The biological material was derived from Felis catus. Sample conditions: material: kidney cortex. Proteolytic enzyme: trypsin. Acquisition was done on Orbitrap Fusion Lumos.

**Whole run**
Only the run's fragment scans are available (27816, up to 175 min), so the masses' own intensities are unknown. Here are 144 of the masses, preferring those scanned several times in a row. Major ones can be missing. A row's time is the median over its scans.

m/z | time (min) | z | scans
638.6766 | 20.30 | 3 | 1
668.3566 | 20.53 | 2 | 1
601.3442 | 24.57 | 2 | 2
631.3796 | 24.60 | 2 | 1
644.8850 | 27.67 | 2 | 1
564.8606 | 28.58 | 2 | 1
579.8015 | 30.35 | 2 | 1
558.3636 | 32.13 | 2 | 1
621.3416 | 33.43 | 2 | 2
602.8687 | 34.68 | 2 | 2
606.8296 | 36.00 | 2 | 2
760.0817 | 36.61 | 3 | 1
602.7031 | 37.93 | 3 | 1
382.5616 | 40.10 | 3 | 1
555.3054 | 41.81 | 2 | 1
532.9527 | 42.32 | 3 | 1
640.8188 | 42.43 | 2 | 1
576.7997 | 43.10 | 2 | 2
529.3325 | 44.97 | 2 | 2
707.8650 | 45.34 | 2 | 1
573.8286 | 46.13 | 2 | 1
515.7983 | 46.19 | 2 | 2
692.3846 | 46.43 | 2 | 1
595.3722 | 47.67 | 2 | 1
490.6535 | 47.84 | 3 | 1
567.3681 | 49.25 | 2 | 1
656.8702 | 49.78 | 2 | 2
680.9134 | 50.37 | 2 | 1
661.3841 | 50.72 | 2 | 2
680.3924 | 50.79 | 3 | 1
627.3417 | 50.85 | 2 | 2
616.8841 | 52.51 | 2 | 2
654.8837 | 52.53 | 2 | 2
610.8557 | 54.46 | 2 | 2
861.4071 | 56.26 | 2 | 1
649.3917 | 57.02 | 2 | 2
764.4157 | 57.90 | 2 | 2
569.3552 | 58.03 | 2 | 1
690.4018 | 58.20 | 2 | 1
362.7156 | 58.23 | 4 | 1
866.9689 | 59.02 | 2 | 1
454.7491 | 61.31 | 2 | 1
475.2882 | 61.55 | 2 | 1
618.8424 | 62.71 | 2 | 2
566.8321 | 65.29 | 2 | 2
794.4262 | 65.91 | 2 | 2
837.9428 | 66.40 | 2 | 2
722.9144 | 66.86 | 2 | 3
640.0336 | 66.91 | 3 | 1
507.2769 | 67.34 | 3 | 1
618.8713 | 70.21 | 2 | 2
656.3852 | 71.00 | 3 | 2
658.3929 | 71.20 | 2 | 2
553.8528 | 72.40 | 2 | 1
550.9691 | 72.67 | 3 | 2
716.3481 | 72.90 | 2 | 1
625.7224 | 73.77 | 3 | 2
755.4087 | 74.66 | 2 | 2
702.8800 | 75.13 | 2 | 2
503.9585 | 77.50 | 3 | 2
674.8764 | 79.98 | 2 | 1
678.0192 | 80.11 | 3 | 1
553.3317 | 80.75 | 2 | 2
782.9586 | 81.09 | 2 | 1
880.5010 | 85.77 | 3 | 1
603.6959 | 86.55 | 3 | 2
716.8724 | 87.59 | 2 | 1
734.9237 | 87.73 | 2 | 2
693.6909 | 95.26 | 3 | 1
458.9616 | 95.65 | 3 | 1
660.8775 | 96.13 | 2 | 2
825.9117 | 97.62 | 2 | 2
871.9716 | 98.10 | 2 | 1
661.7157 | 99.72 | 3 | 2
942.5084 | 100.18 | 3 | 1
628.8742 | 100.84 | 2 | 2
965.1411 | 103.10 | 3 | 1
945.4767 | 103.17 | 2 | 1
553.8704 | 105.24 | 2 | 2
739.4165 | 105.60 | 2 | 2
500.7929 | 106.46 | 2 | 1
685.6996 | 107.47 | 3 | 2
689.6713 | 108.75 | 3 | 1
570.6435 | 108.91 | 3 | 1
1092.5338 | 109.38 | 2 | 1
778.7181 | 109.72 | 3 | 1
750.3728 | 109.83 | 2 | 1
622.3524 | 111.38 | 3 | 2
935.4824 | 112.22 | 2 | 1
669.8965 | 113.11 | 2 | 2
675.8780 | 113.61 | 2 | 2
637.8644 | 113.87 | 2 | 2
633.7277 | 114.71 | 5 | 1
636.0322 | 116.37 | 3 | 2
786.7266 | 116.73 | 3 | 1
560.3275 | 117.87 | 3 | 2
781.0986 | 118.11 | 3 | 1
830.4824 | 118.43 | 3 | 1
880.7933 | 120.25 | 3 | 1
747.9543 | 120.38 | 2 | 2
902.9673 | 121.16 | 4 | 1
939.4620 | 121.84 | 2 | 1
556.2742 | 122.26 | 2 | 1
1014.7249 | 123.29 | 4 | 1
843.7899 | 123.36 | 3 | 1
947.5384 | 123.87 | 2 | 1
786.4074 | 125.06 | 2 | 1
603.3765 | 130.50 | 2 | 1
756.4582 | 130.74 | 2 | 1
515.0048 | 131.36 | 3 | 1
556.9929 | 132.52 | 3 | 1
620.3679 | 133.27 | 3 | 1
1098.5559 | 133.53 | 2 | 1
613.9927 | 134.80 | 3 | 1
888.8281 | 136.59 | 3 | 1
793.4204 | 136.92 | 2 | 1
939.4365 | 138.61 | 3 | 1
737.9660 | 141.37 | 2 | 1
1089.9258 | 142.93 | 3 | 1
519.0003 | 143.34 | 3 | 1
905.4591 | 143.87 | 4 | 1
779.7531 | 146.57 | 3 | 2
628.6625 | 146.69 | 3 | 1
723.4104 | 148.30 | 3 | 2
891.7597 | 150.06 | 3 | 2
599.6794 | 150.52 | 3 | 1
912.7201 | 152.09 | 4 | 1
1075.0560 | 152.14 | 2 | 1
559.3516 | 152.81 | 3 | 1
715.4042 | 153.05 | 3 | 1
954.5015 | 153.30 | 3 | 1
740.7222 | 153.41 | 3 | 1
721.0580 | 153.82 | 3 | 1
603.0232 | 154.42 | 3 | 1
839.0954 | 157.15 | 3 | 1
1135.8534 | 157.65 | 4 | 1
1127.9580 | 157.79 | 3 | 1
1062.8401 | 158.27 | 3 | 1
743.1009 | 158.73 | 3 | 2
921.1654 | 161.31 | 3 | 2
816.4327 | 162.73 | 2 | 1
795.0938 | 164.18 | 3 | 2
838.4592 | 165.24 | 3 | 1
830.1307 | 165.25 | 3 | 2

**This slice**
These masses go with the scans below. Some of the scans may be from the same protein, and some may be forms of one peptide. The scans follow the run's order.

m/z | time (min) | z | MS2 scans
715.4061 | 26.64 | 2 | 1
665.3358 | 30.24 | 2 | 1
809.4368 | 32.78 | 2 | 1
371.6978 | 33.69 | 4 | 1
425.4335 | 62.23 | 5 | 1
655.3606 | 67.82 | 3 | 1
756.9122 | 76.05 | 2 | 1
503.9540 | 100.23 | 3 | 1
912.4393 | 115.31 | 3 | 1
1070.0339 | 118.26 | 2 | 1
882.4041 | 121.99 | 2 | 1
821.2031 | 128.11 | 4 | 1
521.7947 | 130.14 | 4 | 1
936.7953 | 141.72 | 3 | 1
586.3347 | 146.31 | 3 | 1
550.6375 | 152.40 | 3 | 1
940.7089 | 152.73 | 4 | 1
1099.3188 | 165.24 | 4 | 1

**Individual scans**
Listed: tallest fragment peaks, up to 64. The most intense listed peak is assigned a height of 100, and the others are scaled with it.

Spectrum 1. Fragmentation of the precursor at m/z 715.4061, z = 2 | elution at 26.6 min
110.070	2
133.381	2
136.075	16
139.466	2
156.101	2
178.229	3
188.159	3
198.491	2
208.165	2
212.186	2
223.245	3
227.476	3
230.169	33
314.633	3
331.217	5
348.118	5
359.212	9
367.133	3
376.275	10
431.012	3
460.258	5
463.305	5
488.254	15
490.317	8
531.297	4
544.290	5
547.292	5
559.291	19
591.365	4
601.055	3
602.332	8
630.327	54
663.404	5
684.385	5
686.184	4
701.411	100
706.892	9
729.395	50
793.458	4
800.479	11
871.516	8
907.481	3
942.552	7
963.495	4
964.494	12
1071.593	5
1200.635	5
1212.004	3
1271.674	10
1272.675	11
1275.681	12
Fragment matches: 230.169 -> cleaved tag | 331.217 -> a1 | 359.212 -> b1 | 376.275 -> y1 | 460.258 -> a2 | 488.254 -> b2 | 490.317 -> y2 | 531.297 -> a3 | 559.291 -> b3 | 602.332 -> a4 | 630.327 -> b4 | 684.385 -> y4-NH3 | 701.411 -> y4 | 706.892 -> p-NH3^2+ | 729.395 -> b5 | 800.479 -> y5 | 871.516 -> y6 | 942.552 -> y7 | 1071.593 -> y8
Candidates, best first:
1. (tmt)-EEAAVPNNK(tmt) | 99%
From: L-lactate dehydrogenase (LDHB, A0ABI7YQD8)

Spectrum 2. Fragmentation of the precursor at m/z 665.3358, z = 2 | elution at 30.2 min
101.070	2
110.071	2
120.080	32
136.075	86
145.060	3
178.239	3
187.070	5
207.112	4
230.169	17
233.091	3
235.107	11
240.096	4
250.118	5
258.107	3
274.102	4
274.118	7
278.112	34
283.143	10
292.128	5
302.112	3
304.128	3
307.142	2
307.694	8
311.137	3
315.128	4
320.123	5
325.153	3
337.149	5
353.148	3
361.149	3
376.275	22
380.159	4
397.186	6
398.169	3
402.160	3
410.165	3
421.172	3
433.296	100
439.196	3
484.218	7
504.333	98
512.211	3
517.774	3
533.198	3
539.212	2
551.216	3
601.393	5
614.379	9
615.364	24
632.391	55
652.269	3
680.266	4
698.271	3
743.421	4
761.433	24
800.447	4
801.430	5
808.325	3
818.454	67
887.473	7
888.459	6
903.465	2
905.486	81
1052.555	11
Fragment matches: 101.070 -> immonium Q | 120.080 -> immonium F | 136.075 -> immonium Y | 145.060 -> int SG | 187.070 -> int GE | 207.112 -> int FS-CO | 230.169 -> cleaved tag | 235.107 -> int FS | 240.096 -> int EQ-H2O | 250.118 -> a3 | 258.107 -> int EQ | 274.102 -> int SGE | 274.118 -> int FSG-H2O | 278.112 -> b3 | 283.143 -> int YF-CO | 292.128 -> int FSG | 311.137 -> int YF | 315.128 -> int GEQ | 376.275 -> y1 | 380.159 -> int YFS-H2O | 398.169 -> int YFS | 402.160 -> int SGEQ | 421.172 -> int FSGE | 433.296 -> y2 | 484.218 -> a5 | 504.333 -> y3 | 512.211 -> b5 | 517.774 -> y8-H2O^2+ | 614.379 -> y4-H2O | 615.364 -> y4-NH3 | 632.391 -> y4 | 680.266 -> b7-H2O | 698.271 -> b7 | 743.421 -> y5-H2O | 761.433 -> y5 | 800.447 -> y6-H2O | 801.430 -> y6-NH3 | 808.325 -> b8-H2O | 818.454 -> y6 | 887.473 -> y7-H2O | 888.459 -> y7-NH3 | 905.486 -> y7 | 1052.555 -> y8
Candidates, best first:
1. GGYFSGEQAGK(tmt) | 99%
From: Acyl-coenzyme A oxidase (ACOX3, A0ABI7Z2U2)

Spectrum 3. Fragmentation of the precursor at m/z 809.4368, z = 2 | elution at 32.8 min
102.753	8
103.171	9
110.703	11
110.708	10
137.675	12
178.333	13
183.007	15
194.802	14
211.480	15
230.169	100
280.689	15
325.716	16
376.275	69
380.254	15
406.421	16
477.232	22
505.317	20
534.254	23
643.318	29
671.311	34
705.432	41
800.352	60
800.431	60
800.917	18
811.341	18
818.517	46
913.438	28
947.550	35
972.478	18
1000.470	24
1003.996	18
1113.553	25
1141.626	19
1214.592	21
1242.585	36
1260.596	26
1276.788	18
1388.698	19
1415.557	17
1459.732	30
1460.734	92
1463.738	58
Fragment matches: 230.169 -> cleaved tag | 376.275 -> y1 | 477.232 -> b2 | 505.317 -> y2 | 534.254 -> b3 | 643.318 -> a4 | 671.311 -> b4 | 705.432 -> y4 | 800.352 -> b5 | 800.431 -> p-H2O^2+ | 800.917 -> p-NH3^2+ | 818.517 -> y5 | 913.438 -> b6 | 947.550 -> y6 | 972.478 -> a7 | 1000.470 -> b7 | 1113.553 -> b8 | 1242.585 -> b9
Candidates, best first:
1. (tmt)-SC(cam)GHELSLEK(tmt) | 99%
From: Acyl-coenzyme A oxidase (ACOX3, A0ABI7Z2U2)

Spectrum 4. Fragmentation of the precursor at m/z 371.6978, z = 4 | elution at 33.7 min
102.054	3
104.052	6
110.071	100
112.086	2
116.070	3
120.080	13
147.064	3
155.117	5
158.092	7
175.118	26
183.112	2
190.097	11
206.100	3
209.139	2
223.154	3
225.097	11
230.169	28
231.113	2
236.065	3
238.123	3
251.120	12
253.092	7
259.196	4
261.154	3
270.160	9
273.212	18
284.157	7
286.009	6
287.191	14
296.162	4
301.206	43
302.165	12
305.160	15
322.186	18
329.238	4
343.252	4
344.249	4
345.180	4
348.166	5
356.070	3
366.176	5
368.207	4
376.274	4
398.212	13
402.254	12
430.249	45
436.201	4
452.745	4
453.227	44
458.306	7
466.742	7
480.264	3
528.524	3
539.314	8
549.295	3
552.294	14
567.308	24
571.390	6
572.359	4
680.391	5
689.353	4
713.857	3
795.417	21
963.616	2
Fragment matches: 102.054 -> immonium E | 104.052 -> immonium M | 110.071 -> immonium H | 112.086 -> immonium R-NH3 | 120.080 -> immonium F | 158.092 -> y1-NH3 | 175.118 -> y1 | 225.097 -> int DH-CO | 230.169 -> cleaved tag | 231.113 -> int VM | 253.092 -> int DH | 273.212 -> a1 | 284.157 -> b3^2+ | 301.206 -> b1 | 305.160 -> y2-NH3 | 322.186 -> y2 | 345.180 -> y5^2+ | 366.176 -> int HLD | 398.212 -> b5^2+ | 402.254 -> a2 | 430.249 -> b2 | 436.201 -> y3-NH3 | 453.227 -> y3 | 466.742 -> b6^2+ | 539.314 -> a3 | 549.295 -> b3-H2O | 552.294 -> y4 | 567.308 -> b3 | 680.391 -> b4 | 689.353 -> y5 | 795.417 -> b5
Candidates, best first:
1. (tmt)-AEHLDHVMFR | 99%
From: Phosphoacetylglucosamine mutase (PGM3, A0ABI7XB34)

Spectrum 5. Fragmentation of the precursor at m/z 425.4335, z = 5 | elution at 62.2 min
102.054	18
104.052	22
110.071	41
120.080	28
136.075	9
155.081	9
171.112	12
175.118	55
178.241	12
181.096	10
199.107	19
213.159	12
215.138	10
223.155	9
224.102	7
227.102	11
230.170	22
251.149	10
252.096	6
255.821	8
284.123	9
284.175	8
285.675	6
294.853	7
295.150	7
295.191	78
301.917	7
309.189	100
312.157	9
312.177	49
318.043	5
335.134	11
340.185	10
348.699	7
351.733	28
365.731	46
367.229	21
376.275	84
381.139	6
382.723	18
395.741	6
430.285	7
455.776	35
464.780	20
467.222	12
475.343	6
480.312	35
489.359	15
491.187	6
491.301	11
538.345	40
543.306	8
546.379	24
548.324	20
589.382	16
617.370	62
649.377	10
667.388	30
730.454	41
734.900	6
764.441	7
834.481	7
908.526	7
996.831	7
Fragment matches: 102.054 -> immonium E | 104.052 -> immonium M | 110.071 -> immonium H | 155.081 -> int GP | 171.112 -> int PT-CO | 175.118 -> y1 | 181.096 -> int PT-H2O | 199.107 -> int PT | 223.155 -> int LH-CO | 227.102 -> int PE | 230.170 -> cleaved tag | 251.149 -> int LH | 284.123 -> int GPE | 295.150 -> y2-NH3 | 309.189 -> b3^2+ | 312.177 -> y2 | 340.185 -> int PEL | 365.731 -> b4^2+ | 367.229 -> b1 | 382.723 -> y6^2+ | 455.776 -> b6-H2O^2+ | 464.780 -> b6^2+ | 480.312 -> b2 | 538.345 -> y4 | 589.382 -> a3 | 617.370 -> b3 | 649.377 -> y5-H2O | 667.388 -> y5 | 730.454 -> b4 | 764.441 -> y6
Candidates, best first:
1. (tmt)-HLHIPTMENGPELIHR | 99%
From: Branched-chain-amino-acid aminotransferase (BCAT2, A0ABI8AA92)

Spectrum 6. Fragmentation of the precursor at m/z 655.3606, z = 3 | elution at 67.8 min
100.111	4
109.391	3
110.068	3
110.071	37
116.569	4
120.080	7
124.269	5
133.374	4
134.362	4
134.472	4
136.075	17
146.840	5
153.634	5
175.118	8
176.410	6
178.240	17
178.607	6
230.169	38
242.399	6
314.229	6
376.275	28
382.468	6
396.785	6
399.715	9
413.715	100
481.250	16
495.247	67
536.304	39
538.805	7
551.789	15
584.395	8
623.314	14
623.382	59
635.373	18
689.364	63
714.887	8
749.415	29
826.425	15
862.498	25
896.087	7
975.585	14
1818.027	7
Fragment matches: 110.071 -> immonium H | 136.075 -> immonium Y | 230.169 -> cleaved tag | 376.275 -> y1 | 413.715 -> b6^2+ | 495.247 -> b7^2+ | 536.304 -> y2 | 551.789 -> b8^2+ | 635.373 -> y3 | 689.364 -> b5 | 714.887 -> b11^2+ | 749.415 -> y4 | 826.425 -> b6 | 862.498 -> y5 | 975.585 -> y6
Candidates, best first:
1. (tmt)-TGATEHYLINVC(cam)K(tmt) | 99%
From: Insulin like growth factor 2 receptor (IGF2R, A0ABI7ZK70)

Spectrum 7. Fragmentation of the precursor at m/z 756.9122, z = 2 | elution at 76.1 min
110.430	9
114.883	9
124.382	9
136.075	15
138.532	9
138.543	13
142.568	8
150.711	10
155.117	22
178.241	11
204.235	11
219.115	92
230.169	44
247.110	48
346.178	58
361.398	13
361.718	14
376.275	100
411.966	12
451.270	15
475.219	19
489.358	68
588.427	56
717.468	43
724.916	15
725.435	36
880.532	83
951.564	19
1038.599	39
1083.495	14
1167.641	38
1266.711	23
Fragment matches: 136.075 -> immonium Y | 219.115 -> a2 | 230.169 -> cleaved tag | 247.110 -> b2 | 346.178 -> b3 | 376.275 -> y1 | 475.219 -> b4 | 489.358 -> y2 | 588.427 -> y3 | 717.468 -> y4 | 880.532 -> y5 | 951.564 -> y6 | 1038.599 -> y7 | 1167.641 -> y8 | 1266.711 -> y9
Candidates, best first:
1. M(ox)VVESAYEVIK(tmt) | 99%
From: L-lactate dehydrogenase (LDHB, A0ABI7YQD8)

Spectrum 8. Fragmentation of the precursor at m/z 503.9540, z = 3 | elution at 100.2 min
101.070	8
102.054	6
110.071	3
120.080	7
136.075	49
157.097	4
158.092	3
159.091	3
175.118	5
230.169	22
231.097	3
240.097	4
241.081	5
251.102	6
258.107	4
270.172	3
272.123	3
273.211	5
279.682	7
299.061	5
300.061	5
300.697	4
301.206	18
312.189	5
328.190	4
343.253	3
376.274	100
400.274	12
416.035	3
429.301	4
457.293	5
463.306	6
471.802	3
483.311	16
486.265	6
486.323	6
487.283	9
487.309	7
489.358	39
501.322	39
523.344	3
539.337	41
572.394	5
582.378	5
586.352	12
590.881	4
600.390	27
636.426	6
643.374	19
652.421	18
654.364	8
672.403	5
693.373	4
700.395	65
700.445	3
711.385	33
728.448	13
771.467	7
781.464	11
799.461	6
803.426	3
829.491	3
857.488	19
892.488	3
Fragment matches: 136.075 -> immonium Y | 157.097 -> int VG | 159.091 -> immonium W | 230.169 -> cleaved tag | 270.172 -> y2^2+ | 272.123 -> int VGD | 273.211 -> a1 | 301.206 -> b1 | 376.274 -> y1 | 487.283 -> b2 | 539.337 -> y2 | 586.352 -> b3 | 643.374 -> b4 | 654.364 -> y3 | 672.403 -> a5 | 693.373 -> y4-H2O | 700.395 -> b5 | 711.385 -> y4 | 771.467 -> a6 | 799.461 -> b6
Candidates, best first:
1. (tmt)-AWVGGVGDYK(tmt) | 99%
From: Branched-chain-amino-acid aminotransferase (BCAT2, A0ABI8AA92)

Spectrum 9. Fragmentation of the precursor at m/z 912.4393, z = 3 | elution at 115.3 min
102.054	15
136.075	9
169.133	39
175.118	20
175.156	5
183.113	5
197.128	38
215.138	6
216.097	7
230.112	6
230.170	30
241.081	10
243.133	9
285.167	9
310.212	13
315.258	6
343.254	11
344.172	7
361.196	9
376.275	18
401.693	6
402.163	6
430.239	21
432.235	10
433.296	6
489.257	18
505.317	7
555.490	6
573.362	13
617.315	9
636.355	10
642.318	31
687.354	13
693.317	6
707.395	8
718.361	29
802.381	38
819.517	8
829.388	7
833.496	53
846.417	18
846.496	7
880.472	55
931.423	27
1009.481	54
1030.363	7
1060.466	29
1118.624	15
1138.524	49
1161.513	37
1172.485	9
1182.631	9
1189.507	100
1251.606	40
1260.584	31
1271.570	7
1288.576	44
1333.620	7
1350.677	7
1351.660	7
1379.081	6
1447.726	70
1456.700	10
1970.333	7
Fragment matches: 102.054 -> immonium E | 136.075 -> immonium Y | 169.133 -> int VP-CO | 175.118 -> y1 | 197.128 -> int VP | 215.138 -> int LE-CO | 230.112 -> int QT | 243.133 -> int LE | 285.167 -> b2 | 310.212 -> int PVL | 344.172 -> y2-NH3 | 361.196 -> y2 | 401.693 -> b7^2+ | 432.235 -> b3 | 489.257 -> b4 | 617.315 -> y4 | 687.354 -> b6 | 693.317 -> b12^2+ | 718.361 -> y5 | 802.381 -> b7 | 829.388 -> y6-NH3 | 846.417 -> y6 | 931.423 -> b8 | 1009.481 -> y7 | 1060.466 -> b9 | 1138.524 -> y8 | 1161.513 -> a10 | 1172.485 -> b10-NH3 | 1189.507 -> b10 | 1251.606 -> y9 | 1260.584 -> a11 | 1288.576 -> b11 | 1350.677 -> y10 | 1447.726 -> y11
Candidates, best first:
1. RQFGPTDEEEVPVLEYQTQQWR | 99%
From: Acyl-coenzyme A oxidase (ACOX3, A0ABI7Z2U2)

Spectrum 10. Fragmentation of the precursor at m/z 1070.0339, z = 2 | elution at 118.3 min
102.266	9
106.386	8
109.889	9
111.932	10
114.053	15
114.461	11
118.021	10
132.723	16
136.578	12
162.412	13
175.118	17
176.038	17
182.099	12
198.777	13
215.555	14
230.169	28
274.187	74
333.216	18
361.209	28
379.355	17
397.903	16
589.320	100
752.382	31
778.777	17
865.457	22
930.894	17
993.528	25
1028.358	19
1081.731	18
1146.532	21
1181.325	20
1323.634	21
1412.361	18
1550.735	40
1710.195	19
Fragment matches: 175.118 -> y1 | 230.169 -> cleaved tag | 274.187 -> y2 | 333.216 -> a1 | 361.209 -> b1 | 589.320 -> b3 | 752.382 -> b4 | 865.457 -> b5 | 993.528 -> b6 | 1146.532 -> y11 | 1323.634 -> b10 | 1550.735 -> y14
Candidates, best first:
1. (tmt)-MLDYLQGSGETPQTDVR | 99%
From: Glucosidase II alpha subunit (GANAB, A0ABI8ARR4)

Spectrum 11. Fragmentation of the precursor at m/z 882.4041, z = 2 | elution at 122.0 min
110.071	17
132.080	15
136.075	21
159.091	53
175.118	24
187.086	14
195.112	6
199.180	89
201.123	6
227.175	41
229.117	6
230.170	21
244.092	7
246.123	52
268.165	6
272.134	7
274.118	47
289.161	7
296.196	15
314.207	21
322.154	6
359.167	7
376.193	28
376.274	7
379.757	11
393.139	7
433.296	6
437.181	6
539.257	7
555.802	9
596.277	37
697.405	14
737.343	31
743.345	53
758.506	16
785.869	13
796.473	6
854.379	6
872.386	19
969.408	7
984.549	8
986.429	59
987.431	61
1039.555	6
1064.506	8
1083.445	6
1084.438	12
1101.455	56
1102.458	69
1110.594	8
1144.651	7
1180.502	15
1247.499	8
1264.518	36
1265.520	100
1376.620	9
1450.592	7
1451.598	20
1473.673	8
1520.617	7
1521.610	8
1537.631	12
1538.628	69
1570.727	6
Fragment matches: none
Candidates, best first: unknown

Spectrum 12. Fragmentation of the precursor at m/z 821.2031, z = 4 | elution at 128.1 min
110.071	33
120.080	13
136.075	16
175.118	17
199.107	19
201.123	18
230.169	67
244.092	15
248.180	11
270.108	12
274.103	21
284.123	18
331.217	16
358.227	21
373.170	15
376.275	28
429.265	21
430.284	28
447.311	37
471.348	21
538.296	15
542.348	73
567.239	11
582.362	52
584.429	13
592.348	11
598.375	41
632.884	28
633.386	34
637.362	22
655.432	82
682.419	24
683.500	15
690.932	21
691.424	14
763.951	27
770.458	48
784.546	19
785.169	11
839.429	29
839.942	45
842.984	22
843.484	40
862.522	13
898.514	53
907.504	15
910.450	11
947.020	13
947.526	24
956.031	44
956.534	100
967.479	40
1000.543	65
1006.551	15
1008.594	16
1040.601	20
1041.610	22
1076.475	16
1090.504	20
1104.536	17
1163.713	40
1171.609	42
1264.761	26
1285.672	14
Fragment matches: 120.080 -> immonium F | 136.075 -> immonium Y | 199.107 -> int TP | 201.123 -> int VT | 230.169 -> cleaved tag | 244.092 -> int N(deam)Q | 274.103 -> int TGD | 284.123 -> int PEG | 358.227 -> b1 | 373.170 -> int TGDV | 376.275 -> y1 | 429.265 -> b2 | 430.284 -> y2-NH3 | 447.311 -> y2 | 542.348 -> b3 | 582.362 -> y6^2+ | 632.884 -> y7^2+ | 633.386 -> y7^2+ 13C | 655.432 -> b4 | 682.419 -> y8^2+ | 763.951 -> y9^2+ | 770.458 -> b5 | 842.984 -> y11^2+ | 843.484 -> y11^2+ 13C | 898.514 -> b6 | 907.504 -> y12^2+ | 947.020 -> y13-H2O^2+ | 947.526 -> y13-NH3^2+ | 956.031 -> y13^2+ | 1006.551 -> y14^2+ | 1163.713 -> y6 | 1171.609 -> b9 | 1264.761 -> y7
Candidates, best first:
1. (tmt)-QALLN(deam)QTGDVTPEGTYVTPFK(tmt)DAK(tmt) | 99%
From: Acyl-coenzyme A oxidase (ACOX3, A0ABI7Z2U2)

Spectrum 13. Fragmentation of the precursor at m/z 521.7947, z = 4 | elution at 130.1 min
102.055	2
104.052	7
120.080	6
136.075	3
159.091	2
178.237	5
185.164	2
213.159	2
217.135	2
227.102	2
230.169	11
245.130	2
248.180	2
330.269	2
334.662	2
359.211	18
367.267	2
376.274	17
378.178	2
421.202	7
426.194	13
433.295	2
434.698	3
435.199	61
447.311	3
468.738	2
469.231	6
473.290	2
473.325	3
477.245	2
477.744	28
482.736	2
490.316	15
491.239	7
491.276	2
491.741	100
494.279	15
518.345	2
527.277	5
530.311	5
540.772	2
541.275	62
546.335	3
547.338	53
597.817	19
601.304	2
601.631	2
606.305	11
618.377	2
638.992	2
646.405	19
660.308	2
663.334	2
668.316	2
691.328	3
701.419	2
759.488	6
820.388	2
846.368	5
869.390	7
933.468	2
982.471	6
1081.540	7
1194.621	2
Fragment matches: 104.052 -> immonium M | 185.164 -> int IV-CO | 213.159 -> int IV | 217.135 -> int IM-CO | 230.169 -> cleaved tag | 245.130 -> int IM | 334.662 -> b4^2+ | 376.274 -> y1 | 378.178 -> b5^2+ | 426.194 -> b6-H2O^2+ | 435.199 -> b6^2+ | 473.290 -> y2-NH3 | 482.736 -> b7-H2O^2+ | 490.316 -> y2 | 491.741 -> b7^2+ | 530.311 -> y3-NH3 | 541.275 -> b8^2+ | 547.338 -> y3 | 597.817 -> b9^2+ | 646.405 -> y4 | 663.334 -> b10^2+ | 668.316 -> b4 | 759.488 -> y5 | 869.390 -> b6 | 982.471 -> b7 | 1081.540 -> b8 | 1194.621 -> b9
Candidates, best first:
1. (tmt)-DHADSNIVIMLVGNK(tmt) | 99%
From: RAB11B, member RAS oncogene family (A0ABI7ZMD3)

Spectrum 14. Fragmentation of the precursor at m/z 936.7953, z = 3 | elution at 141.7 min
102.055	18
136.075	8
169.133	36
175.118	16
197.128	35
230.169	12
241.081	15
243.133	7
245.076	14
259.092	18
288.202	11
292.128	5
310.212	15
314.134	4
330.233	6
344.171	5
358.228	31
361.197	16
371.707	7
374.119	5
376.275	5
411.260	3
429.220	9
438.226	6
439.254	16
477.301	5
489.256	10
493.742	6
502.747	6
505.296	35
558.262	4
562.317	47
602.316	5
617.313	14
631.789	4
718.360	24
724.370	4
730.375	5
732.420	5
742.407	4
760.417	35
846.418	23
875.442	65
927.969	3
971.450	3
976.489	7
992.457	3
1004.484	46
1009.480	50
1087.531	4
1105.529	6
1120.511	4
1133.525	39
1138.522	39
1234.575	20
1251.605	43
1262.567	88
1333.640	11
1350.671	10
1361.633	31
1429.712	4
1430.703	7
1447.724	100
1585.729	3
Compared with scan 9, this peptide measures about 73.07 Da heavier. The peaks in common include scan 9's y4, y5, y6, y7, y8, y9, y10 and y11. Moved by the same mass: scan 9's b2 to 358.228 (b1 here), b3 to 505.296 (b2 here), b4 to 562.317 (b3 here), b6 to 760.417 (b5 here), b7 to 875.442 (b6 here).
Fragment matches: 102.055 -> immonium E | 136.075 -> immonium Y | 169.133 -> int VP-CO | 175.118 -> y1 | 197.128 -> int VP | 230.169 -> cleaved tag | 241.081 -> int EE-H2O | 243.133 -> int LE | 245.076 -> int DE | 259.092 -> int EE | 292.128 -> int YQ | 310.212 -> int PVL | 314.134 -> int PTD | 330.233 -> a1 | 344.171 -> y2-NH3 | 358.228 -> b1 | 361.197 -> y2 | 374.119 -> int DEE | 439.254 -> int PVLE | 477.301 -> a2 | 489.256 -> y3 | 505.296 -> b2 | 562.317 -> b3 | 602.316 -> int PVLEY | 617.313 -> y4 | 718.360 -> y5 | 724.370 -> y11^2+ | 730.375 -> int PVLEYQ | 732.420 -> a5 | 742.407 -> b5-H2O | 760.417 -> b5 | 846.418 -> y6 | 875.442 -> b6 | 976.489 -> a7 | 992.457 -> y7-NH3 | 1004.484 -> b7 | 1009.480 -> y7 | 1105.529 -> a8 | 1120.511 -> y8-H2O | 1133.525 -> b8 | 1138.522 -> y8 | 1234.575 -> y9-NH3 | 1251.605 -> y9 | 1262.567 -> b9 | 1333.640 -> y10-NH3 | 1350.671 -> y10 | 1361.633 -> b10 | 1429.712 -> y11-H2O | 1430.703 -> y11-NH3 | 1447.724 -> y11
Candidates, best first:
1. (tmt)-QFGPTDEEEVPVLEYQTQQWR | 99%
From: Acyl-coenzyme A oxidase (ACOX3, A0ABI7Z2U2)

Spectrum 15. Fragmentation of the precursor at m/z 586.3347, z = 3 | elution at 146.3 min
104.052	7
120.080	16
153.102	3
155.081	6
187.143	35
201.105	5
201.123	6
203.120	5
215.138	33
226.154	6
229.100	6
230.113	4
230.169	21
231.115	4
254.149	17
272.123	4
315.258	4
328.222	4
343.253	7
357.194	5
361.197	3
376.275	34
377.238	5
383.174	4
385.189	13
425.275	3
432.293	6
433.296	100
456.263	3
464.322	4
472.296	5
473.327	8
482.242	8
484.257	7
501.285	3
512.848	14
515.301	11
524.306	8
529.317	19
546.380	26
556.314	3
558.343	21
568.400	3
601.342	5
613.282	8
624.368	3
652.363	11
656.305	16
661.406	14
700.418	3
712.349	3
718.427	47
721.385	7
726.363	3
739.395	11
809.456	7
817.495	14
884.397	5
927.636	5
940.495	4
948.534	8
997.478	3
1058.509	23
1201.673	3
Fragment matches: 104.052 -> immonium M | 155.081 -> int PG | 187.143 -> a2 | 201.105 -> int PM-CO | 203.120 -> int VM-CO | 215.138 -> b2 | 229.100 -> int PM | 230.169 -> cleaved tag | 231.115 -> int VM | 254.149 -> int PGV | 272.123 -> int VGD | 328.222 -> b3 | 376.275 -> y1 | 383.174 -> int PMPG | 385.189 -> int MPGV | 425.275 -> b4 | 433.296 -> y2 | 482.242 -> int PMPGV | 484.257 -> int PGVMV | 515.301 -> y8-H2O^2+ | 524.306 -> y8^2+ | 546.380 -> y3 | 556.314 -> b5 | 601.342 -> y10^2+ | 613.282 -> int PMPGVM | 661.406 -> y4 | 700.418 -> y5-H2O | 718.427 -> y5 | 809.456 -> b8 | 817.495 -> y6 | 940.495 -> b9 | 948.534 -> y7 | 1201.673 -> y10
Candidates, best first:
1. TLLPMPGVMVGDIGK(tmt) | 99%
From: Acyl-coenzyme A oxidase (ACOX3, A0ABI7Z2U2)

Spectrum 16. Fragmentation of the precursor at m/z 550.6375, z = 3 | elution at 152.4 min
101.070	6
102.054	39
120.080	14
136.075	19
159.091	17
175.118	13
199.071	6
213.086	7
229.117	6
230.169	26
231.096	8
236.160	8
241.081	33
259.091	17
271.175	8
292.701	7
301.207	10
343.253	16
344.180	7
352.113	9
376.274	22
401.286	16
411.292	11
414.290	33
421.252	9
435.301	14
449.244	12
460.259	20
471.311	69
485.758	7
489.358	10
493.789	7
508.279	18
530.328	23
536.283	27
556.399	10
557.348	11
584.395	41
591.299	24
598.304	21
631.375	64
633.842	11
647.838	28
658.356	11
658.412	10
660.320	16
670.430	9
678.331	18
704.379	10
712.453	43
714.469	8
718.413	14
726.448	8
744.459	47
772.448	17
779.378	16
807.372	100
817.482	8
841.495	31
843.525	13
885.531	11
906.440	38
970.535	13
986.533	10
Fragment matches: 102.054 -> immonium E | 175.118 -> y1 | 230.169 -> cleaved tag | 271.175 -> y2-NH3 | 344.180 -> int LTE | 401.286 -> y3 | 460.259 -> b2 | 530.328 -> y4 | 591.299 -> b3 | 631.375 -> y5 | 660.320 -> b4-H2O | 678.331 -> b4 | 726.448 -> y6-H2O | 744.459 -> y6 | 779.378 -> a5 | 807.372 -> b5 | 843.525 -> y7 | 906.440 -> b6
Candidates, best first:
1. (tmt)-TEMSEVLTEILR | 99%
From: Mitochondrial import inner membrane translocase subunit TIM44 (TIMM44, A0ABI8AM27)

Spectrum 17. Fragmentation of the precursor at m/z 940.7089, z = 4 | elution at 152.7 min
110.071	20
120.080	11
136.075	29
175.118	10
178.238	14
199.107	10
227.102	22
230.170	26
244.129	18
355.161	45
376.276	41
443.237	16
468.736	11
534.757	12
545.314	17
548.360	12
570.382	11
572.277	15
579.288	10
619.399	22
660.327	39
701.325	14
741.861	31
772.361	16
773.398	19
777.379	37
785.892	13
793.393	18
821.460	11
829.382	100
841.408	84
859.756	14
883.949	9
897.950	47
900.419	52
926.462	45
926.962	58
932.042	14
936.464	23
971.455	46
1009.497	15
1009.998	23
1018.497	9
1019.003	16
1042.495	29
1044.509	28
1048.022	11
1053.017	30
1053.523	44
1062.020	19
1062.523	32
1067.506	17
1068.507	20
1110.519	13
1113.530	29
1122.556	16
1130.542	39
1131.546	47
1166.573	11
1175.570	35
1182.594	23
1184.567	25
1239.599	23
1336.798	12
Fragment matches: 110.071 -> immonium H | 120.080 -> immonium F | 136.075 -> immonium Y | 175.118 -> y1 | 199.107 -> int PE-CO | 227.102 -> int PE | 230.170 -> cleaved tag | 355.161 -> int PEQ | 443.237 -> y5 | 572.277 -> y6 | 660.327 -> b9^2+ | 701.325 -> y7 | 741.861 -> b10^2+ | 772.361 -> y8 | 777.379 -> b11^2+ | 793.393 -> b5 | 829.382 -> y9 | 841.408 -> b12^2+ | 897.950 -> b13^2+ | 900.419 -> y10 | 926.462 -> b14^2+ | 926.962 -> b14^2+ 13C | 971.455 -> y11 | 1009.497 -> b16-H2O^2+ | 1009.998 -> b16-NH3^2+ | 1018.497 -> b16^2+ | 1019.003 -> b16^2+ 13C | 1042.495 -> y12 | 1053.017 -> b17-H2O^2+ | 1053.523 -> b17-H2O^2+ 13C | 1062.020 -> b17^2+ | 1062.523 -> b17^2+ 13C | 1113.530 -> y13 | 1182.594 -> b8 | 1184.567 -> y14
Candidates, best first:
1. (tmt)-DYLGDFIEHYAQLGPSSPEQVAAAAAGAEEGGGPR | 99%
From: Purine rich element binding protein B (PURB, A0ABI7XAG7)

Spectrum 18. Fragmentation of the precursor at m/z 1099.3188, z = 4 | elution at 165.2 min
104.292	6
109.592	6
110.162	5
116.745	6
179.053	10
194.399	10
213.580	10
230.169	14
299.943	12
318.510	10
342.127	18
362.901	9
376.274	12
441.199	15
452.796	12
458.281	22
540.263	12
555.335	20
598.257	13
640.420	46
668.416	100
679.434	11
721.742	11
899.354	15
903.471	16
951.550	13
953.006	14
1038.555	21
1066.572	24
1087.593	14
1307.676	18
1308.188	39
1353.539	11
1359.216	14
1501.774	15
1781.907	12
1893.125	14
Fragment matches: 230.169 -> cleaved tag | 342.127 -> int PDE | 376.274 -> y1 | 441.199 -> int PDEV | 458.281 -> b2 | 540.263 -> int PDEVV | 555.335 -> b3 | 640.420 -> a4 | 668.416 -> b4 | 679.434 -> y4 | 903.471 -> y14^2+ | 951.550 -> b6 | 953.006 -> y15^2+ | 1066.572 -> b7 | 1087.593 -> y18^2+ | 1307.676 -> y22^2+ | 1308.188 -> y22^2+ 13C
Candidates, best first:
1. (tmt)-VEPIPWDQAEGDLTPDEVVAVVNQGLQEGERDFGVK(tmt) | 90%
From: Adenosine deaminase (ADA, A0ABI7YI20)

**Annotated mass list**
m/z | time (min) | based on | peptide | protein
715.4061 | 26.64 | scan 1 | (tmt)-EEAAVPNNK(tmt) | LDHB
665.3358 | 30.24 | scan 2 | GGYFSGEQAGK(tmt) | ACOX3
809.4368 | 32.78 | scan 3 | (tmt)-SC(cam)GHELSLEK(tmt) | ACOX3
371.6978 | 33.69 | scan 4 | (tmt)-AEHLDHVMFR | PGM3
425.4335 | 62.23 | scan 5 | (tmt)-HLHIPTMENGPELIHR | BCAT2
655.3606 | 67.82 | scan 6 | (tmt)-TGATEHYLINVC(cam)K(tmt) | IGF2R
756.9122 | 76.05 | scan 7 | M(ox)VVESAYEVIK(tmt) | LDHB
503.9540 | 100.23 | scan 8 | (tmt)-AWVGGVGDYK(tmt) | BCAT2
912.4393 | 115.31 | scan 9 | RQFGPTDEEEVPVLEYQTQQWR | ACOX3
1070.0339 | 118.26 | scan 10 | (tmt)-MLDYLQGSGETPQTDVR | GANAB
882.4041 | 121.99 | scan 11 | not assigned | -
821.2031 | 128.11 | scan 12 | (tmt)-QALLN(deam)QTGDVTPEGTYVTPFK(tmt)DAK(tmt) | ACOX3
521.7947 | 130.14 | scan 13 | (tmt)-DHADSNIVIMLVGNK(tmt) | RAB11B, member RAS oncogene family (A0ABI7ZMD3)
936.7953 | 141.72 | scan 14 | (tmt)-QFGPTDEEEVPVLEYQTQQWR | ACOX3
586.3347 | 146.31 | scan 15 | TLLPMPGVMVGDIGK(tmt) | ACOX3
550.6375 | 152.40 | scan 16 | (tmt)-TEMSEVLTEILR | TIMM44
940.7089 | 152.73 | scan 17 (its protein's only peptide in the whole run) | (tmt)-DYLGDFIEHYAQLGPSSPEQVAAAAAGAEEGGGPR | PURB (rests on one peptide)
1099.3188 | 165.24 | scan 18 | (tmt)-VEPIPWDQAEGDLTPDEVVAVVNQGLQEGERDFGVK(tmt) | ADA

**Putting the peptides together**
- Scans 1 and 7: 2 peptides of L-lactate dehydrogenase (LDHB, A0ABI7YQD8). These scans cover residues 32-40 and 251-261 of its 351 residues.
- Scans 2, 3, 9, 12, 14 and 15: 6 peptides of Acyl-coenzyme A oxidase (ACOX3, A0ABI7Z2U2). These scans cover residues 64-73, 235-249, 271-294, 334-355 and 610-620 of its 700 residues.
- Scans 5 and 8: 2 peptides of Branched-chain-amino-acid aminotransferase (BCAT2, A0ABI8AA92). These scans cover residues 240-249 and 376-391 of its 412 residues.